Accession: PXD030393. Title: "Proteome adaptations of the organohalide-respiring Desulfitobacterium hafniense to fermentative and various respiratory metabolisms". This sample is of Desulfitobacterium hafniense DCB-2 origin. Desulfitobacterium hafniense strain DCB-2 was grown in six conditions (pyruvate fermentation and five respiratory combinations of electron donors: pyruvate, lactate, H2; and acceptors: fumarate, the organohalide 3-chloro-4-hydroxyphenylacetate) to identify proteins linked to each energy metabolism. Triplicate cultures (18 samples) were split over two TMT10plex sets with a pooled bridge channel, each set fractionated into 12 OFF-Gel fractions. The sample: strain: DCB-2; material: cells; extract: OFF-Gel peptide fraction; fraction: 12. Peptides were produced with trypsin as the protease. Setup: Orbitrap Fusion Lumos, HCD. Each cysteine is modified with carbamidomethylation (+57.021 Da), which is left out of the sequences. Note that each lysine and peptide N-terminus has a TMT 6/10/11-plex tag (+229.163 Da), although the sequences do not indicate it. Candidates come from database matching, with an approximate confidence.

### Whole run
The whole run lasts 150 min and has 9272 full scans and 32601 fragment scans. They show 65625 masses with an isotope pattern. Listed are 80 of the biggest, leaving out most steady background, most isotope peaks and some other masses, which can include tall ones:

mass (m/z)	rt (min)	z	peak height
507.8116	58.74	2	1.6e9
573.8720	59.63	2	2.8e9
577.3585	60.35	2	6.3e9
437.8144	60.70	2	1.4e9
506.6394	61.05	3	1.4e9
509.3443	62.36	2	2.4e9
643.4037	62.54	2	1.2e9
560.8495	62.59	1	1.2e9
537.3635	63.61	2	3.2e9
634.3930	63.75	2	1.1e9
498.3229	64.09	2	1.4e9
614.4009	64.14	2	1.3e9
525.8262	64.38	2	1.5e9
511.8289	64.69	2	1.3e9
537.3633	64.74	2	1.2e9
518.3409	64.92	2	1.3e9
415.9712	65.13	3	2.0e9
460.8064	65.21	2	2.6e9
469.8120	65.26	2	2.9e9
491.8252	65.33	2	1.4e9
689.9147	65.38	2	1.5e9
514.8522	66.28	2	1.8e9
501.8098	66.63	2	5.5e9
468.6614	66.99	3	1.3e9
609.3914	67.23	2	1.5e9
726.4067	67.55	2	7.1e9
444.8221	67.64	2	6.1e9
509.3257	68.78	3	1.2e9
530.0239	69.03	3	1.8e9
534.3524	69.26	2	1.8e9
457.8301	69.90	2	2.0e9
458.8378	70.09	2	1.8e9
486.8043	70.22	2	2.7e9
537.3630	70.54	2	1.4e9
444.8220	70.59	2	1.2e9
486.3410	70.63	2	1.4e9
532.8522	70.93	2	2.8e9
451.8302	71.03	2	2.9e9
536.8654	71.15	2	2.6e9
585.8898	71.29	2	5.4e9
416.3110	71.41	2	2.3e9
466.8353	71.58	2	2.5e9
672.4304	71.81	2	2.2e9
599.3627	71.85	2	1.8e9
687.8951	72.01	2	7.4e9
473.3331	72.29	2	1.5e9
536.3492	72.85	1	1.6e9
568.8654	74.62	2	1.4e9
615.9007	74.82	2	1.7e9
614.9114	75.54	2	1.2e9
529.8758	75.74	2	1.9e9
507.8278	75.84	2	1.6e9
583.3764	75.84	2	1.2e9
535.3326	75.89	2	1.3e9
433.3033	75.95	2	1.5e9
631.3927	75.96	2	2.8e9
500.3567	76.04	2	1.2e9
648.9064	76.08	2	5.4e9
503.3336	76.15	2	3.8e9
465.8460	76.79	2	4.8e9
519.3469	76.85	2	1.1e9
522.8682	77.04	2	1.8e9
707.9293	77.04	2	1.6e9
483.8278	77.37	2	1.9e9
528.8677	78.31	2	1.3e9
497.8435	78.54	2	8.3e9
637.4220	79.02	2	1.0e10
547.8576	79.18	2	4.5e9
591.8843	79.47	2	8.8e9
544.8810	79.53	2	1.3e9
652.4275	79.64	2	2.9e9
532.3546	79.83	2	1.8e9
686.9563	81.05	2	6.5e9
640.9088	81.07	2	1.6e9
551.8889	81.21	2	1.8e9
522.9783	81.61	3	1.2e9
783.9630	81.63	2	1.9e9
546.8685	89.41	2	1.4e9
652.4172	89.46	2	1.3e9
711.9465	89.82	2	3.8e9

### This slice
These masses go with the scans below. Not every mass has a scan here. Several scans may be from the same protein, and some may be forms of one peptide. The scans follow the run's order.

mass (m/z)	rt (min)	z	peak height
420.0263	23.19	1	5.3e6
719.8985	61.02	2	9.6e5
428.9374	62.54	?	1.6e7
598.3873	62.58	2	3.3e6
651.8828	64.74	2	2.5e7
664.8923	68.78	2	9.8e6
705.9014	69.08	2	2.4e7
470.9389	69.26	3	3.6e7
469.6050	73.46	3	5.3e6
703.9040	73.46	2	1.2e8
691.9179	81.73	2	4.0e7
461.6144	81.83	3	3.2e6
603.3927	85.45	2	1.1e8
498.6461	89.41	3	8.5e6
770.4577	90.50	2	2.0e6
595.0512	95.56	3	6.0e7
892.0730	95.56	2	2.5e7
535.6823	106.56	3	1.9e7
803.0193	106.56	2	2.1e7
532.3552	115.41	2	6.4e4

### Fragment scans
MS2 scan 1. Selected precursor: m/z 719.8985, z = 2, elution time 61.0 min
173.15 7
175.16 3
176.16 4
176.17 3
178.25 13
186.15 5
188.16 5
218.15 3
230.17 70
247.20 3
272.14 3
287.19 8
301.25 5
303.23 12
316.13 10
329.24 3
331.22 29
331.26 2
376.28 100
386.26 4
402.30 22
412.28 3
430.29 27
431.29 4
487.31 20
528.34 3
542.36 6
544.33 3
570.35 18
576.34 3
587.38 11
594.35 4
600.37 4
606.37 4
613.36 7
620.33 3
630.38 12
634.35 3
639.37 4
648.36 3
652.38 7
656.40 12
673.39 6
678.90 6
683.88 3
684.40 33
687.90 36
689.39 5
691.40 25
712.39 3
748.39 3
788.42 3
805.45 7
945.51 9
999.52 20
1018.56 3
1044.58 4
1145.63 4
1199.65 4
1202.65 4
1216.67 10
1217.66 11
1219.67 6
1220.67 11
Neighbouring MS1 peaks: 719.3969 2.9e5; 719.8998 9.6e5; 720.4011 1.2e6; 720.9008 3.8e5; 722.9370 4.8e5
Leading candidate: TVGM(ox)NPW(diox)K (prob. 90%)
Source protein: Malate dehydrogenase (Oxaloacetate-decarboxylating) (NADP(+)) (Dhaf_3085, B8G047)
What each peak is: tag ion at 230.17, a1 at 303.23, b1 at 331.22, y1 at 376.28, a2 at 402.30, b2-H2O at 412.28, b2 at 430.29, b3 at 487.31, b4-CH4SO at 570.35, y2-H2O at 576.34, y2 at 594.35, b4 at 634.35, y3-H2O at 673.39, b5-CH4SO at 684.40, precursor-CH4SO 2+ at 687.90, y3 at 691.40, b5 at 748.39, y4-NH3 at 788.42, y4 at 805.45, y6-CH4SO at 945.51, b7-CH4SO at 999.52, y7-CH4SO at 1044.58

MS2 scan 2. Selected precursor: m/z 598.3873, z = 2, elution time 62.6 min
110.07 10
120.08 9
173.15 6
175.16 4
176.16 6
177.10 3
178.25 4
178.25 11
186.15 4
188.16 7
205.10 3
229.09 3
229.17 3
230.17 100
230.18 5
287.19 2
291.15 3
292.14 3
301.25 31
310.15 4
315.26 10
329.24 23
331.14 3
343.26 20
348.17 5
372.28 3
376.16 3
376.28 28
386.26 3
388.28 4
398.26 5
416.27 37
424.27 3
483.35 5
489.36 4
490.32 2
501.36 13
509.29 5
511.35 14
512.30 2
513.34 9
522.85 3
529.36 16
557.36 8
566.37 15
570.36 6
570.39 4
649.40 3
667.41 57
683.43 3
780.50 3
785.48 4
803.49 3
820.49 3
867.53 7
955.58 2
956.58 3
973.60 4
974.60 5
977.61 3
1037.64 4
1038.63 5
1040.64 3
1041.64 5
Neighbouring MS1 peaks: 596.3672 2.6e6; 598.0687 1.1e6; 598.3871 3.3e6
Leading candidate: VSIPGHK (prob. 99%)
Source protein: Cell envelope-related transcriptional attenuator (Dhaf_4100, B8FTL7)
What each peak is: imm H at 110.07, tag ion at 230.17, internal-PGH at 292.14, a1 at 301.25, b1 at 329.24, y1 at 376.28, a2 at 388.28, b2-H2O at 398.26, b2 at 416.27, a3 at 501.36, b3-H2O at 511.35, y2 at 513.34, b3 at 529.36, y3 at 570.36, y4-H2O at 649.40, y4 at 667.41, b5 at 683.43, y5 at 780.50, b6 at 820.49, y6 at 867.53

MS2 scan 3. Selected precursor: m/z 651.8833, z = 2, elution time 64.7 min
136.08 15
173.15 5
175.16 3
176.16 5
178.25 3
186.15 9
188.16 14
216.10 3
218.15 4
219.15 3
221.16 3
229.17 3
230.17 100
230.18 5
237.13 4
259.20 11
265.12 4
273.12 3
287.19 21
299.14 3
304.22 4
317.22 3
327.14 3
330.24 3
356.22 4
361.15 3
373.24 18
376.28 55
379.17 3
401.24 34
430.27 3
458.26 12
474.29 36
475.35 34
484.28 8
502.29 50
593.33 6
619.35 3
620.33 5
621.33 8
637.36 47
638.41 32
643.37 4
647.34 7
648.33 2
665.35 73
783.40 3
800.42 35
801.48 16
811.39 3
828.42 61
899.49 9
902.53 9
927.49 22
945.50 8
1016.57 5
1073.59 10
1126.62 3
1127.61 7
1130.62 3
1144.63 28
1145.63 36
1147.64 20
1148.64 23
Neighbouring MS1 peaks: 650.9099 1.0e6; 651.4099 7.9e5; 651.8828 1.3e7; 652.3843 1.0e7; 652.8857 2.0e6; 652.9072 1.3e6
Leading candidate: GNTYYVK (prob. 99%)
Source protein: Methylated DNA-protein cysteine methyltransferase (Dhaf_2320, B8FTB7)
What each peak is: imm Y at 136.08, internal-NT at 216.10, tag ion at 230.17, internal-TY-CO at 237.13, a1 at 259.20, internal-TY at 265.12, b1 at 287.19, internal-YY-CO at 299.14, internal-YY at 327.14, internal-NTY-H2O at 361.15, a2 at 373.24, y1 at 376.28, internal-NTY at 379.17, b2 at 401.24, a3 at 474.29, y2 at 475.35, b3-H2O at 484.28, b3 at 502.29, a4 at 637.36, y3 at 638.41, precursor-NH3 2+ at 643.37, b4-H2O at 647.34, b4-NH3 at 648.33, b4 at 665.35, a5 at 800.42, y4 at 801.48, b5-NH3 at 811.39, b5 at 828.42, a6 at 899.49, y5 at 902.53, b6 at 927.49, y6 at 1016.57

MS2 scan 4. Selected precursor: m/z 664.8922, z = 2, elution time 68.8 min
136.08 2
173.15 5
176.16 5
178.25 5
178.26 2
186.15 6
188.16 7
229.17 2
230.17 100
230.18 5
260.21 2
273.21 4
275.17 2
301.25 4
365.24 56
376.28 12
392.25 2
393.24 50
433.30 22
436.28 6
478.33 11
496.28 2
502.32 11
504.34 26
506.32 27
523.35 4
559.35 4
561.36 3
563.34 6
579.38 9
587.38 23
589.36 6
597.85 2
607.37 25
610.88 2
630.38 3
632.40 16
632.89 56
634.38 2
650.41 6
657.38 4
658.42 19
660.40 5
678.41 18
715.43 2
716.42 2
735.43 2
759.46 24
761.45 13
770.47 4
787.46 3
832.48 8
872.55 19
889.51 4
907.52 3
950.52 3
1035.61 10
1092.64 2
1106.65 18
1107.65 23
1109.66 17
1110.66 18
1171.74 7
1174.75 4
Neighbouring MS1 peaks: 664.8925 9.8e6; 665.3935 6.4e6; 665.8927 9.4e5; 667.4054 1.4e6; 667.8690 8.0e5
Leading candidate: YLTAM(ox)AGK (prob. 99%)
Source protein: Uroporphyrinogen decarboxylase (URO-D) domain-containing protein (Dhaf_2932, B8FYN2)
What each peak is: imm Y at 136.08, tag ion at 230.17, a1 at 365.24, y1 at 376.28, b1 at 393.24, y2 at 433.30, a2 at 478.33, y3 at 504.34, b2 at 506.32, a3 at 579.38, y4-CH4SO at 587.38, b3-H2O at 589.36, b3 at 607.37, precursor-CH4SO 2+ at 632.89, a4 at 650.41, y5-CH4SO at 658.42, b4-H2O at 660.40, b4 at 678.41, y6-CH4SO at 759.46, b5-CH4SO at 761.45, b6-CH4SO at 832.48, y7-CH4SO at 872.55, b7-CH4SO at 889.51

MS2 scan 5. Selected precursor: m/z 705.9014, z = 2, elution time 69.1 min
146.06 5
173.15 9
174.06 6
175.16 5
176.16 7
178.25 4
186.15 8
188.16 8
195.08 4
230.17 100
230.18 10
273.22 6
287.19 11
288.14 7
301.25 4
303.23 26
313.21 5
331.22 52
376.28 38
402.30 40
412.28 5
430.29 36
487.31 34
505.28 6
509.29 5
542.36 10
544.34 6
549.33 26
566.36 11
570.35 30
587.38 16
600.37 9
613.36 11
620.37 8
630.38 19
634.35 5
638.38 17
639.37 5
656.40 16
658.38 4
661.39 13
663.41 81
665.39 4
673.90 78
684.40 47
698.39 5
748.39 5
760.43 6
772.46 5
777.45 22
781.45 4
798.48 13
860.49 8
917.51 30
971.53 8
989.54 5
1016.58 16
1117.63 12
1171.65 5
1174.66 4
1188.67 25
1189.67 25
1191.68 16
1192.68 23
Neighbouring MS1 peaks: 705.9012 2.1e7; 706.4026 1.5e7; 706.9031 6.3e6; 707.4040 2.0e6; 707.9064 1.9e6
Compared with scan 1, the neutral mass is about 27.99 Da lighter. The peaks in common include scan 1's b1, b2, b3, b4, b5 and y1. Shifted by that mass: that scan's y2 to 566.36, y3 to 663.41, y4 to 777.45.
Leading candidate: TVGM(ox)NPW(kyn)K (prob. 90%)
Source protein: Malate dehydrogenase (Oxaloacetate-decarboxylating) (NADP(+)) (Dhaf_3085, B8G047)
What each peak is: tag ion at 230.17, a1 at 303.23, b1 at 331.22, y1 at 376.28, a2 at 402.30, b2-H2O at 412.28, b2 at 430.29, b3 at 487.31, y2-NH3 at 549.33, y2 at 566.36, b4-CH4SO at 570.35, b4 at 634.35, y3 at 663.41, precursor-CH4SO 2+ at 673.90, b5-CH4SO at 684.40, b5 at 748.39, y4-NH3 at 760.43, y4 at 777.45, b6-CH4SO at 781.45, y5-CH4SO at 860.49, y6-CH4SO at 917.51, b7-CH4SO at 971.53, y7-CH4SO at 1016.58

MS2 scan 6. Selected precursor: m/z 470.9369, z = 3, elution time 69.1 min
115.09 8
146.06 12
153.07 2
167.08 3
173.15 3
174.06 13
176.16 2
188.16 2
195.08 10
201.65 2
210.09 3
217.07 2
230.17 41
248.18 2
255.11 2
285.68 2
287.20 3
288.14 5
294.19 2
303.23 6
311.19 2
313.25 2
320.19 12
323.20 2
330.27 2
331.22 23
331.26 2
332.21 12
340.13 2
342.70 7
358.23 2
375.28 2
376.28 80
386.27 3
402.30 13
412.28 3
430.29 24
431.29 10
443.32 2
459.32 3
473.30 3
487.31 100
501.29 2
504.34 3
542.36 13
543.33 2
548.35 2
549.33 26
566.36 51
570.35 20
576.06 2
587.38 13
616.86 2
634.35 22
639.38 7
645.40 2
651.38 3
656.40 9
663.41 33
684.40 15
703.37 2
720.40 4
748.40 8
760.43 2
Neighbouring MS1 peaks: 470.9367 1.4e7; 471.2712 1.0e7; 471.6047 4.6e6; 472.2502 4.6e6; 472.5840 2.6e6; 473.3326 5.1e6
Same neutral mass as scan 5, at another charge and at about the same time. The peaks in common include that scan's b1, b2, b3, b4, b5, y1, y2 and y3.
Leading candidate: TVGM(ox)NPW(kyn)K (prob. 90%)
Source protein: Malate dehydrogenase (Oxaloacetate-decarboxylating) (NADP(+)) (Dhaf_3085, B8G047)
What each peak is: tag ion at 230.17, internal-PW(kyn) at 288.14, a1 at 303.23, b1 at 331.22, y3 2+ at 332.21, y1 at 376.28, a2 at 402.30, b2-H2O at 412.28, b2 at 430.29, a3 at 459.32, b3 at 487.31, y2-H2O at 548.35, y2-NH3 at 549.33, y2 at 566.36, b4-CH4SO at 570.35, b4 at 634.35, y3-H2O at 645.40, y3 at 663.41, b5-CH4SO at 684.40, a5 at 720.40, b5 at 748.40, y4-NH3 at 760.43

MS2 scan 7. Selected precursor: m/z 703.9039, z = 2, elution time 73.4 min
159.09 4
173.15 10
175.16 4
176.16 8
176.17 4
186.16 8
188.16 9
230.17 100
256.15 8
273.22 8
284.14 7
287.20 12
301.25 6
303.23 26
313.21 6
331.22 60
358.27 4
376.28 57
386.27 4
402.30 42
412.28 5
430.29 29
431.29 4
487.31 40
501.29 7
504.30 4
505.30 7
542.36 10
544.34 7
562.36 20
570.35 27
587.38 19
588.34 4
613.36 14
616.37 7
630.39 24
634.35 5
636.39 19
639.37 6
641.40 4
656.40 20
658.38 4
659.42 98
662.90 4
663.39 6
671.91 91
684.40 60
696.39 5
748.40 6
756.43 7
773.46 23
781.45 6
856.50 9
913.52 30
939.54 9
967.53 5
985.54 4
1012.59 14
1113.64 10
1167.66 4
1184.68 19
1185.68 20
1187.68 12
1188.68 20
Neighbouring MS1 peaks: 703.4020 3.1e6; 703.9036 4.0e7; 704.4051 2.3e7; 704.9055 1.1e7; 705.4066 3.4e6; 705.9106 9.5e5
Relative to scan 5, the neutral mass is about 3.99 Da lighter. The peaks in common include scan 5's b1, b2, b3, b4, b5 and y1. Shifted by that mass: scan 5's y2 to 562.36, y3 to 659.42, y4 to 773.46.
Leading candidate: TVGM(ox)NPWK (prob. 99%)
Source protein: Malate dehydrogenase (Oxaloacetate-decarboxylating) (NADP(+)) (Dhaf_3085, B8G047)
What each peak is: imm W at 159.09, tag ion at 230.17, a1 at 303.23, b1 at 331.22, y1-H2O at 358.27, y1 at 376.28, a2 at 402.30, b2-H2O at 412.28, b2 at 430.29, b3 at 487.31, y2 at 562.36, b4-CH4SO at 570.35, b4 at 634.35, y3-H2O at 641.40, y3 at 659.42, precursor-CH4SO 2+ at 671.91, b5-CH4SO at 684.40, b5 at 748.40, y4-NH3 at 756.43, y4 at 773.46, b6-CH4SO at 781.45, y5-CH4SO at 856.50, y6-CH4SO at 913.52, b7-CH4SO at 967.53, y7-CH4SO at 1012.59

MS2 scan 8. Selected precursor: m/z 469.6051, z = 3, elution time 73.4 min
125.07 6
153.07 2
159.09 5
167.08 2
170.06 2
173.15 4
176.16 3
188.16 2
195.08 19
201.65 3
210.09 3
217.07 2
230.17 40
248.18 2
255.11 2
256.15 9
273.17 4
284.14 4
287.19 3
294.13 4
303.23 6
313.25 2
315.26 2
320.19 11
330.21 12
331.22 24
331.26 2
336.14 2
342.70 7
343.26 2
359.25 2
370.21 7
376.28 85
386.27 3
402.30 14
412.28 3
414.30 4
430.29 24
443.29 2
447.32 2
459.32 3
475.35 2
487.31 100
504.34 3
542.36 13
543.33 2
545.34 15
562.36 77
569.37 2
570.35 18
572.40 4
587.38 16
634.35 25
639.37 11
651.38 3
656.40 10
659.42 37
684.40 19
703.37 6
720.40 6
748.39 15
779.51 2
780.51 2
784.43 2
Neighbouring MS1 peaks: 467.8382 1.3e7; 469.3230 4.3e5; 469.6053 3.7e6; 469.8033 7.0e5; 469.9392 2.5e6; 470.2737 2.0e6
Same neutral mass as scan 7, in a different charge state and at about the same time. The peaks in common include that scan's b1, b2, b3, b4, b5, y1, y2 and y3.
Leading candidate: TVGM(ox)NPWK (prob. 99%)
Source protein: Malate dehydrogenase (Oxaloacetate-decarboxylating) (NADP(+)) (Dhaf_3085, B8G047)
What each peak is: imm W at 159.09, tag ion at 230.17, internal-PW-CO at 256.15, y2-NH3 2+ at 273.17, internal-PW at 284.14, a1 at 303.23, y3 2+ at 330.21, b1 at 331.22, y1-NH3 at 359.25, y1 at 376.28, a2 at 402.30, b2-H2O at 412.28, b2 at 430.29, a3 at 459.32, b3 at 487.31, y2-NH3 at 545.34, y2 at 562.36, b4-CH4SO at 570.35, b4 at 634.35, y3 at 659.42, b5-CH4SO at 684.40, a5 at 720.40, b5 at 748.39

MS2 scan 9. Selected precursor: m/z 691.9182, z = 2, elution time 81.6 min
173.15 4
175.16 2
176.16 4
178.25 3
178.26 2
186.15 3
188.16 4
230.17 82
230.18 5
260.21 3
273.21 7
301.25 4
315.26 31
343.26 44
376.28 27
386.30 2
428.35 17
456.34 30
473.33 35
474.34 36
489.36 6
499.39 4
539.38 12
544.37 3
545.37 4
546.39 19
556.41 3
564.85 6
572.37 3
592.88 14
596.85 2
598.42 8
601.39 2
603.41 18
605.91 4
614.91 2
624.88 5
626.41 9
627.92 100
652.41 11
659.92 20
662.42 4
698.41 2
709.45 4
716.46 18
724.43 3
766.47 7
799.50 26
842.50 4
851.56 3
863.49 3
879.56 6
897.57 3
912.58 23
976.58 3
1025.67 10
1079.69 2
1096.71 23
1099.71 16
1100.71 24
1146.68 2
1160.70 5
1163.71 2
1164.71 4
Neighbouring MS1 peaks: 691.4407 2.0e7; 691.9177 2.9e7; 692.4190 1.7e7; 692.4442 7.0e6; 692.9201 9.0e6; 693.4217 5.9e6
Leading candidate: LLM(ox)SM(ox)GLK (prob. 98%)
Source protein: Malate dehydrogenase (Oxaloacetate-decarboxylating) (NADP(+)) (Dhaf_3085, B8G047)
What each peak is: tag ion at 230.17, a1 at 315.26, b1 at 343.26, y1 at 376.28, a2 at 428.35, b2 at 456.34, y2 at 489.36, b3-CH4SO at 539.38, y3 at 546.39, b4-CH4SO at 626.41, precursor-CH4SO 2+ at 659.92, y5-CH4SO at 716.46, y6-CH4SO at 863.49, y7-CH4SO at 976.58

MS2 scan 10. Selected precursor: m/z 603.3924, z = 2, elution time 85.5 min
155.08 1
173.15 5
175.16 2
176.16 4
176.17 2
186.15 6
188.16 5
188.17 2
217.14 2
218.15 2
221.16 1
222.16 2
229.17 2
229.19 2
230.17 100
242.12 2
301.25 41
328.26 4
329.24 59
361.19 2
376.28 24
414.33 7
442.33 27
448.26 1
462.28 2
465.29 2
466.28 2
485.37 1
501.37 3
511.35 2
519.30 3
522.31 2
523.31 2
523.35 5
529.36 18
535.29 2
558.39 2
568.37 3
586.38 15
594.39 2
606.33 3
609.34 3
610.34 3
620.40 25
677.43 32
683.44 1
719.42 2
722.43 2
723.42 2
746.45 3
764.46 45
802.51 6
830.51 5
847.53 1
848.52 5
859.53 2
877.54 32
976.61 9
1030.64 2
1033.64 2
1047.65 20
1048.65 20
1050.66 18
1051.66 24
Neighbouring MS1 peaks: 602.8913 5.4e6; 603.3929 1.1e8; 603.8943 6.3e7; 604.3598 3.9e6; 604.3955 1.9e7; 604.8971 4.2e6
Leading candidate: VISGPFK (prob. 99%)
Source protein: Transcription termination/antitermination protein NusG (nusG, B8G1U9)
What each peak is: internal-GP at 155.08, tag ion at 230.17, internal-SGP at 242.12, a1 at 301.25, b1 at 329.24, y1 at 376.28, a2 at 414.33, b2 at 442.33, a3 at 501.37, b3-H2O at 511.35, y2 at 523.35, b3 at 529.36, a4 at 558.39, b4-H2O at 568.37, b4 at 586.38, precursor-H2O 2+ at 594.39, y3 at 620.40, y4 at 677.43, b5 at 683.44, y5-H2O at 746.45, y5 at 764.46, a6 at 802.51, b6 at 830.51, y6-H2O at 859.53, y6 at 877.54

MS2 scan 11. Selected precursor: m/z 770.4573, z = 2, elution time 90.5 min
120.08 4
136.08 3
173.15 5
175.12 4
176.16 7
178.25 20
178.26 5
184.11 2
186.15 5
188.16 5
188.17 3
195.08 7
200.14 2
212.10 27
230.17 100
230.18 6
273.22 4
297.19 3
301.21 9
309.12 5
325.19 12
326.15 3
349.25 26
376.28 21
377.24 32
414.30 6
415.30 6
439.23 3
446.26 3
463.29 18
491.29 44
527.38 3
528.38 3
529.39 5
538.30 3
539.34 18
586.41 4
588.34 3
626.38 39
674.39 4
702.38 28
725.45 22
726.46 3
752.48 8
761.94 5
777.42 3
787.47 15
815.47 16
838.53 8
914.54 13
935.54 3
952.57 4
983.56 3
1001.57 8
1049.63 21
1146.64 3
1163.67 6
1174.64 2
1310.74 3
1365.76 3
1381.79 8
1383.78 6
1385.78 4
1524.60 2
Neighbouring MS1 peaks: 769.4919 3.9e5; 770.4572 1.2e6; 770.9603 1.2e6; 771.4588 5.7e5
Leading candidate: FNPNIVSYK (prob. 99%)
Source protein: Multifunctional fusion protein (msrA, B8FW60)
What each peak is: imm F at 120.08, imm Y at 136.08, internal-NP-CO at 184.11, internal-NP at 212.10, tag ion at 230.17, internal-PNI at 325.19, internal-NPN at 326.15, a1 at 349.25, y1 at 376.28, b1 at 377.24, internal-NPNI at 439.23, a2 at 463.29, b2 at 491.29, y2 at 539.34, b3 at 588.34, y3 at 626.38, a4 at 674.39, b4 at 702.38, y4 at 725.45, precursor-NH3 2+ at 761.94, a5 at 787.47, b5 at 815.47, y5 at 838.53, b6 at 914.54, y6-NH3 at 935.54, y6 at 952.57, b7-H2O at 983.56, b7 at 1001.57, y7 at 1049.63, y8-NH3 at 1146.64, y8 at 1163.67

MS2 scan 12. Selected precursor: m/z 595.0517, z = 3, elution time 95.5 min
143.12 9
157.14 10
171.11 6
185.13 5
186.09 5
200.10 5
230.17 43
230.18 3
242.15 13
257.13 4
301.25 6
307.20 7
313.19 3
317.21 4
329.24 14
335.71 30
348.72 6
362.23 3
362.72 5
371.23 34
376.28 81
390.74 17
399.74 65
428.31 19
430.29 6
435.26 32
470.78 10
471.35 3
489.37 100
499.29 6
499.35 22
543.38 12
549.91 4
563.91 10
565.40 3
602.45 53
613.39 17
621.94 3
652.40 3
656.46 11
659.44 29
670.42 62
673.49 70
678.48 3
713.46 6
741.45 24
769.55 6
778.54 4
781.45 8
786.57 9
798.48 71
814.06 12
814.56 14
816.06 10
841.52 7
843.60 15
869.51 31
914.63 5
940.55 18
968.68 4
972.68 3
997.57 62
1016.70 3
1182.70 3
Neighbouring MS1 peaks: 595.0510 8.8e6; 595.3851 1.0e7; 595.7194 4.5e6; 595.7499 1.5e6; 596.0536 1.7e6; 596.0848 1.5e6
Leading candidate: VVANGAGAAGIAIIK (prob. 99%)
Source protein: Malate dehydrogenase (Oxaloacetate-decarboxylating) (NADP(+)) (Dhaf_3085, B8G047)
What each peak is: internal-VA-CO at 143.12, internal-IA-CO at 157.14, internal-VA at 171.11, internal-IA at 185.13, internal-AN at 186.09, internal-AGA at 200.10, tag ion at 230.17, internal-AGI at 242.15, internal-GAGA at 257.13, a1 at 301.25, internal-AAGI at 313.19, b1 at 329.24, y1 at 376.28, b2 at 428.31, a3 at 471.35, y2 at 489.37, b3 at 499.35, y3 at 602.45, b4 at 613.39, b5-H2O at 652.40, y4-NH3 at 656.46, b5 at 670.42, y4 at 673.49, a6 at 713.46, b6 at 741.45, y5-NH3 at 769.55, b7-NH3 at 781.45, y5 at 786.57, b7 at 798.48, a8 at 841.52, y6 at 843.60, b8 at 869.51, y7 at 914.63, b9 at 940.55, b10 at 997.57

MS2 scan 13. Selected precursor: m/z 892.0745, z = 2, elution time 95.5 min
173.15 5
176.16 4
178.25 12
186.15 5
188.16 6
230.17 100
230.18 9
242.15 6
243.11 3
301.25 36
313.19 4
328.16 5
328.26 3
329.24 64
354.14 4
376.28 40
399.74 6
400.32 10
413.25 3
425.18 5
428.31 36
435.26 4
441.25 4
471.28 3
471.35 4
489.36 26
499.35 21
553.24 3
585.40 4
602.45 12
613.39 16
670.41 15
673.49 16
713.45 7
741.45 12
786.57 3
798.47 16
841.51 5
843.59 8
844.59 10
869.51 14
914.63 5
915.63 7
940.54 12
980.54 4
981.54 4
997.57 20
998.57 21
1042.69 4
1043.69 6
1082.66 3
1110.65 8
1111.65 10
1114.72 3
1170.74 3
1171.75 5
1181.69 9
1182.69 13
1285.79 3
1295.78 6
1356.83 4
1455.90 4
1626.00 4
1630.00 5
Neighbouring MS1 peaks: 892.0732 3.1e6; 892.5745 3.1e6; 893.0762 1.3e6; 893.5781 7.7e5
The same neutral mass as scan 12, at another charge and at about the same time. Recurring here: scan 12's b10, y1, y2, y3, y4, y5, y6 and y7.
Leading candidate: VVANGAGAAGIAIIK (prob. 99%)
Source protein: Malate dehydrogenase (Oxaloacetate-decarboxylating) (NADP(+)) (Dhaf_3085, B8G047)
What each peak is: tag ion at 230.17, internal-AGI at 242.15, internal-ANG at 243.11, a1 at 301.25, internal-AAGI at 313.19, b1 at 329.24, y1 at 376.28, a2 at 400.32, b2 at 428.31, a3 at 471.35, y2 at 489.36, b3 at 499.35, a4 at 585.40, y3 at 602.45, b4 at 613.39, b5 at 670.41, y4 at 673.49, a6 at 713.45, b6 at 741.45, y5 at 786.57, b7 at 798.47, a8 at 841.51, y6 at 843.59, b8 at 869.51, y7 at 914.63, b9 at 940.54, b10-NH3 at 980.54, b10-NH3 isotope at 981.54, b10 at 997.57, b10 isotope at 998.57, y9 at 1042.69, a11 at 1082.66, b11 at 1110.65, b11 isotope at 1111.65, y11 at 1170.74, b12 at 1181.69

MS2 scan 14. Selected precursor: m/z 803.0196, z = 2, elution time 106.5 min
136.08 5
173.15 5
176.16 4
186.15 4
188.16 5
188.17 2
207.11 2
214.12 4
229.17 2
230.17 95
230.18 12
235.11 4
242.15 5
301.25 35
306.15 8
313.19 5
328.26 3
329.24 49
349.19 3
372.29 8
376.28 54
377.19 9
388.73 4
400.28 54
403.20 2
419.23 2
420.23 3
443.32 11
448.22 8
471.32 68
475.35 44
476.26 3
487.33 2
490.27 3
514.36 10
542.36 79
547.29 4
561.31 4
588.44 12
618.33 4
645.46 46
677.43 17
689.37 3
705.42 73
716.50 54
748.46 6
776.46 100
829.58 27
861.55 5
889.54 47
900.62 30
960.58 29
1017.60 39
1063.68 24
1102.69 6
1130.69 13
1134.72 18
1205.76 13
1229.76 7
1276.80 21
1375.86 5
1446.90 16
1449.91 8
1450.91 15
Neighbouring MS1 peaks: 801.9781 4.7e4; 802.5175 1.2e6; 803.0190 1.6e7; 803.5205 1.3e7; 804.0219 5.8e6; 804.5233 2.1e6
Leading candidate: VAAAYAIAGIVK (prob. 99%)
Source protein: Malate dehydrogenase (Oxaloacetate-decarboxylating) (NADP(+)) (Dhaf_3085, B8G047)
What each peak is: imm Y at 136.08, internal-AY-CO at 207.11, internal-AAA at 214.12, tag ion at 230.17, internal-AY at 235.11, internal-IAG at 242.15, a1 at 301.25, internal-AAY at 306.15, internal-AIAG at 313.19, b1 at 329.24, a2 at 372.29, y1 at 376.28, internal-AAAY at 377.19, b2 at 400.28, internal-AYAI at 419.23, a3 at 443.32, b3 at 471.32, y2 at 475.35, a4 at 514.36, b4 at 542.36, y3 at 588.44, y4 at 645.46, a5 at 677.43, b5 at 705.42, y5 at 716.50, a6 at 748.46, b6 at 776.46, y6 at 829.58, a7 at 861.55, b7 at 889.54, y7 at 900.62, b8 at 960.58, b9 at 1017.60, y8 at 1063.68, a10 at 1102.69, b10 at 1130.69, y9 at 1134.72, y10 at 1205.76, b11 at 1229.76, y11 at 1276.80

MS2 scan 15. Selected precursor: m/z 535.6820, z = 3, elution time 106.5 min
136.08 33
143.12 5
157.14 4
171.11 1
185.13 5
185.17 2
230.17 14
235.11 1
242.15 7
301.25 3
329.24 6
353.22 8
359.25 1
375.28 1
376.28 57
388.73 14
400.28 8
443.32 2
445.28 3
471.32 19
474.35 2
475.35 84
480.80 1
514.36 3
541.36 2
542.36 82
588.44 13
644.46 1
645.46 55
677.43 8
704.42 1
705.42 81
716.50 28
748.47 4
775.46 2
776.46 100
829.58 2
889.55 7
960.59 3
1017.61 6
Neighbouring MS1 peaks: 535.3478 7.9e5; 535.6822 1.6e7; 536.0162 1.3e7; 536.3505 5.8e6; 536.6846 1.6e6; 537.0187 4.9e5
The same neutral mass as scan 14, in a different charge state and at about the same time. Recurring here: scan 14's b8, b9, y1, y2, y3, y4, y5 and y6.
Leading candidate: VAAAYAIAGIVK (prob. 99%)
Source protein: Malate dehydrogenase (Oxaloacetate-decarboxylating) (NADP(+)) (Dhaf_3085, B8G047)
What each peak is: imm Y at 136.08, internal-GI-CO at 143.12, internal-AI-CO at 157.14, internal-GI at 171.11, internal-AI at 185.13, tag ion at 230.17, internal-AY at 235.11, internal-IAG at 242.15, a1 at 301.25, b1 at 329.24, y1-NH3 at 359.25, y1 at 376.28, b2 at 400.28, a3 at 443.32, b3 at 471.32, y2 at 475.35, a4 at 514.36, b4 at 542.36, y3 at 588.44, y4 at 645.46, a5 at 677.43, b5 at 705.42, y5 at 716.50, a6 at 748.47, b6 at 776.46, y6 at 829.58, b7 at 889.55, b8 at 960.59, b9 at 1017.61

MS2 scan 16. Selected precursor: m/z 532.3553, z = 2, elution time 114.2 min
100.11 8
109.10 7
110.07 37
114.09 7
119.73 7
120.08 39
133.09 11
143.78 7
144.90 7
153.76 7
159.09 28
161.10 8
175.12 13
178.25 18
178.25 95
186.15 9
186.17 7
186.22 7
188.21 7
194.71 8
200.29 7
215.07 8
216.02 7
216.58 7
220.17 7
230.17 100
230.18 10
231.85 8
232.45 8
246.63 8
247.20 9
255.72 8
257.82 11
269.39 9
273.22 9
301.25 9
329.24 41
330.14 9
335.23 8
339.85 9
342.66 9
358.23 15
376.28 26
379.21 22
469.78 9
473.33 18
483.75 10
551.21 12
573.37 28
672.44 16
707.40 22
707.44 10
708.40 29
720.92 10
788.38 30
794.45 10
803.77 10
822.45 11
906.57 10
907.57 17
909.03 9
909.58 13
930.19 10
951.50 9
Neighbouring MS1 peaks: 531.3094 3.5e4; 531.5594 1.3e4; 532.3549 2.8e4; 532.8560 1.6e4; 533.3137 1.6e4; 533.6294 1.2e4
Leading candidate: no reliable match

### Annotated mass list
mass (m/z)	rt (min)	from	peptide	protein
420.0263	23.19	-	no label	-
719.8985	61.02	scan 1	TVGM(ox)NPW(diox)K	Malate dehydrogenase (Oxaloacetate-decarboxylating) (NADP(+)) (B8G047)
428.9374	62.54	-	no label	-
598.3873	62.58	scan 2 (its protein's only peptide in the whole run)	VSIPGHK	Cell envelope-related transcriptional attenuator (B8FTL7) (rests on one peptide)
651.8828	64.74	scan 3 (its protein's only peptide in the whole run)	GNTYYVK	Methylated DNA-protein cysteine methyltransferase (B8FTB7) (rests on one peptide)
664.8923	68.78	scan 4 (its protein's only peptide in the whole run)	YLTAM(ox)AGK	Uroporphyrinogen decarboxylase (URO-D) domain-containing protein (B8FYN2) (rests on one peptide)
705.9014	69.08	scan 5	TVGM(ox)NPW(kyn)K	Malate dehydrogenase (Oxaloacetate-decarboxylating) (NADP(+)) (B8G047)
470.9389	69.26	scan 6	TVGM(ox)NPW(kyn)K	Malate dehydrogenase (Oxaloacetate-decarboxylating) (NADP(+)) (B8G047)
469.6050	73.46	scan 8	TVGM(ox)NPWK	Malate dehydrogenase (Oxaloacetate-decarboxylating) (NADP(+)) (B8G047)
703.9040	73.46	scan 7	TVGM(ox)NPWK	Malate dehydrogenase (Oxaloacetate-decarboxylating) (NADP(+)) (B8G047)
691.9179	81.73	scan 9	LLM(ox)SM(ox)GLK	Malate dehydrogenase (Oxaloacetate-decarboxylating) (NADP(+)) (B8G047)
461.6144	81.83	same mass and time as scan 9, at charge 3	LLM(ox)SM(ox)GLK	Malate dehydrogenase (Oxaloacetate-decarboxylating) (NADP(+)) (B8G047)
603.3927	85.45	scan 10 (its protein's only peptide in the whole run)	VISGPFK	nusG (rests on one peptide)
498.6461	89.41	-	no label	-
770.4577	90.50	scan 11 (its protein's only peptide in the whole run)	FNPNIVSYK	msrA (rests on one peptide)
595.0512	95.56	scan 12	VVANGAGAAGIAIIK	Malate dehydrogenase (Oxaloacetate-decarboxylating) (NADP(+)) (B8G047)
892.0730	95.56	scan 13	VVANGAGAAGIAIIK	Malate dehydrogenase (Oxaloacetate-decarboxylating) (NADP(+)) (B8G047)
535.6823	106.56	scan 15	VAAAYAIAGIVK	Malate dehydrogenase (Oxaloacetate-decarboxylating) (NADP(+)) (B8G047)
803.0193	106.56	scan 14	VAAAYAIAGIVK	Malate dehydrogenase (Oxaloacetate-decarboxylating) (NADP(+)) (B8G047)
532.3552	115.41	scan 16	no label	-

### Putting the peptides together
- Scans 1, 5, 6, 7, 8, 9, 12, 13, 14 and 15: 4 peptides of Malate dehydrogenase (Oxaloacetate-decarboxylating) (NADP(+)) (Dhaf_3085, B8G047). These scans cover residues 193-215, 231-238 and 349-360 of its 418 residues.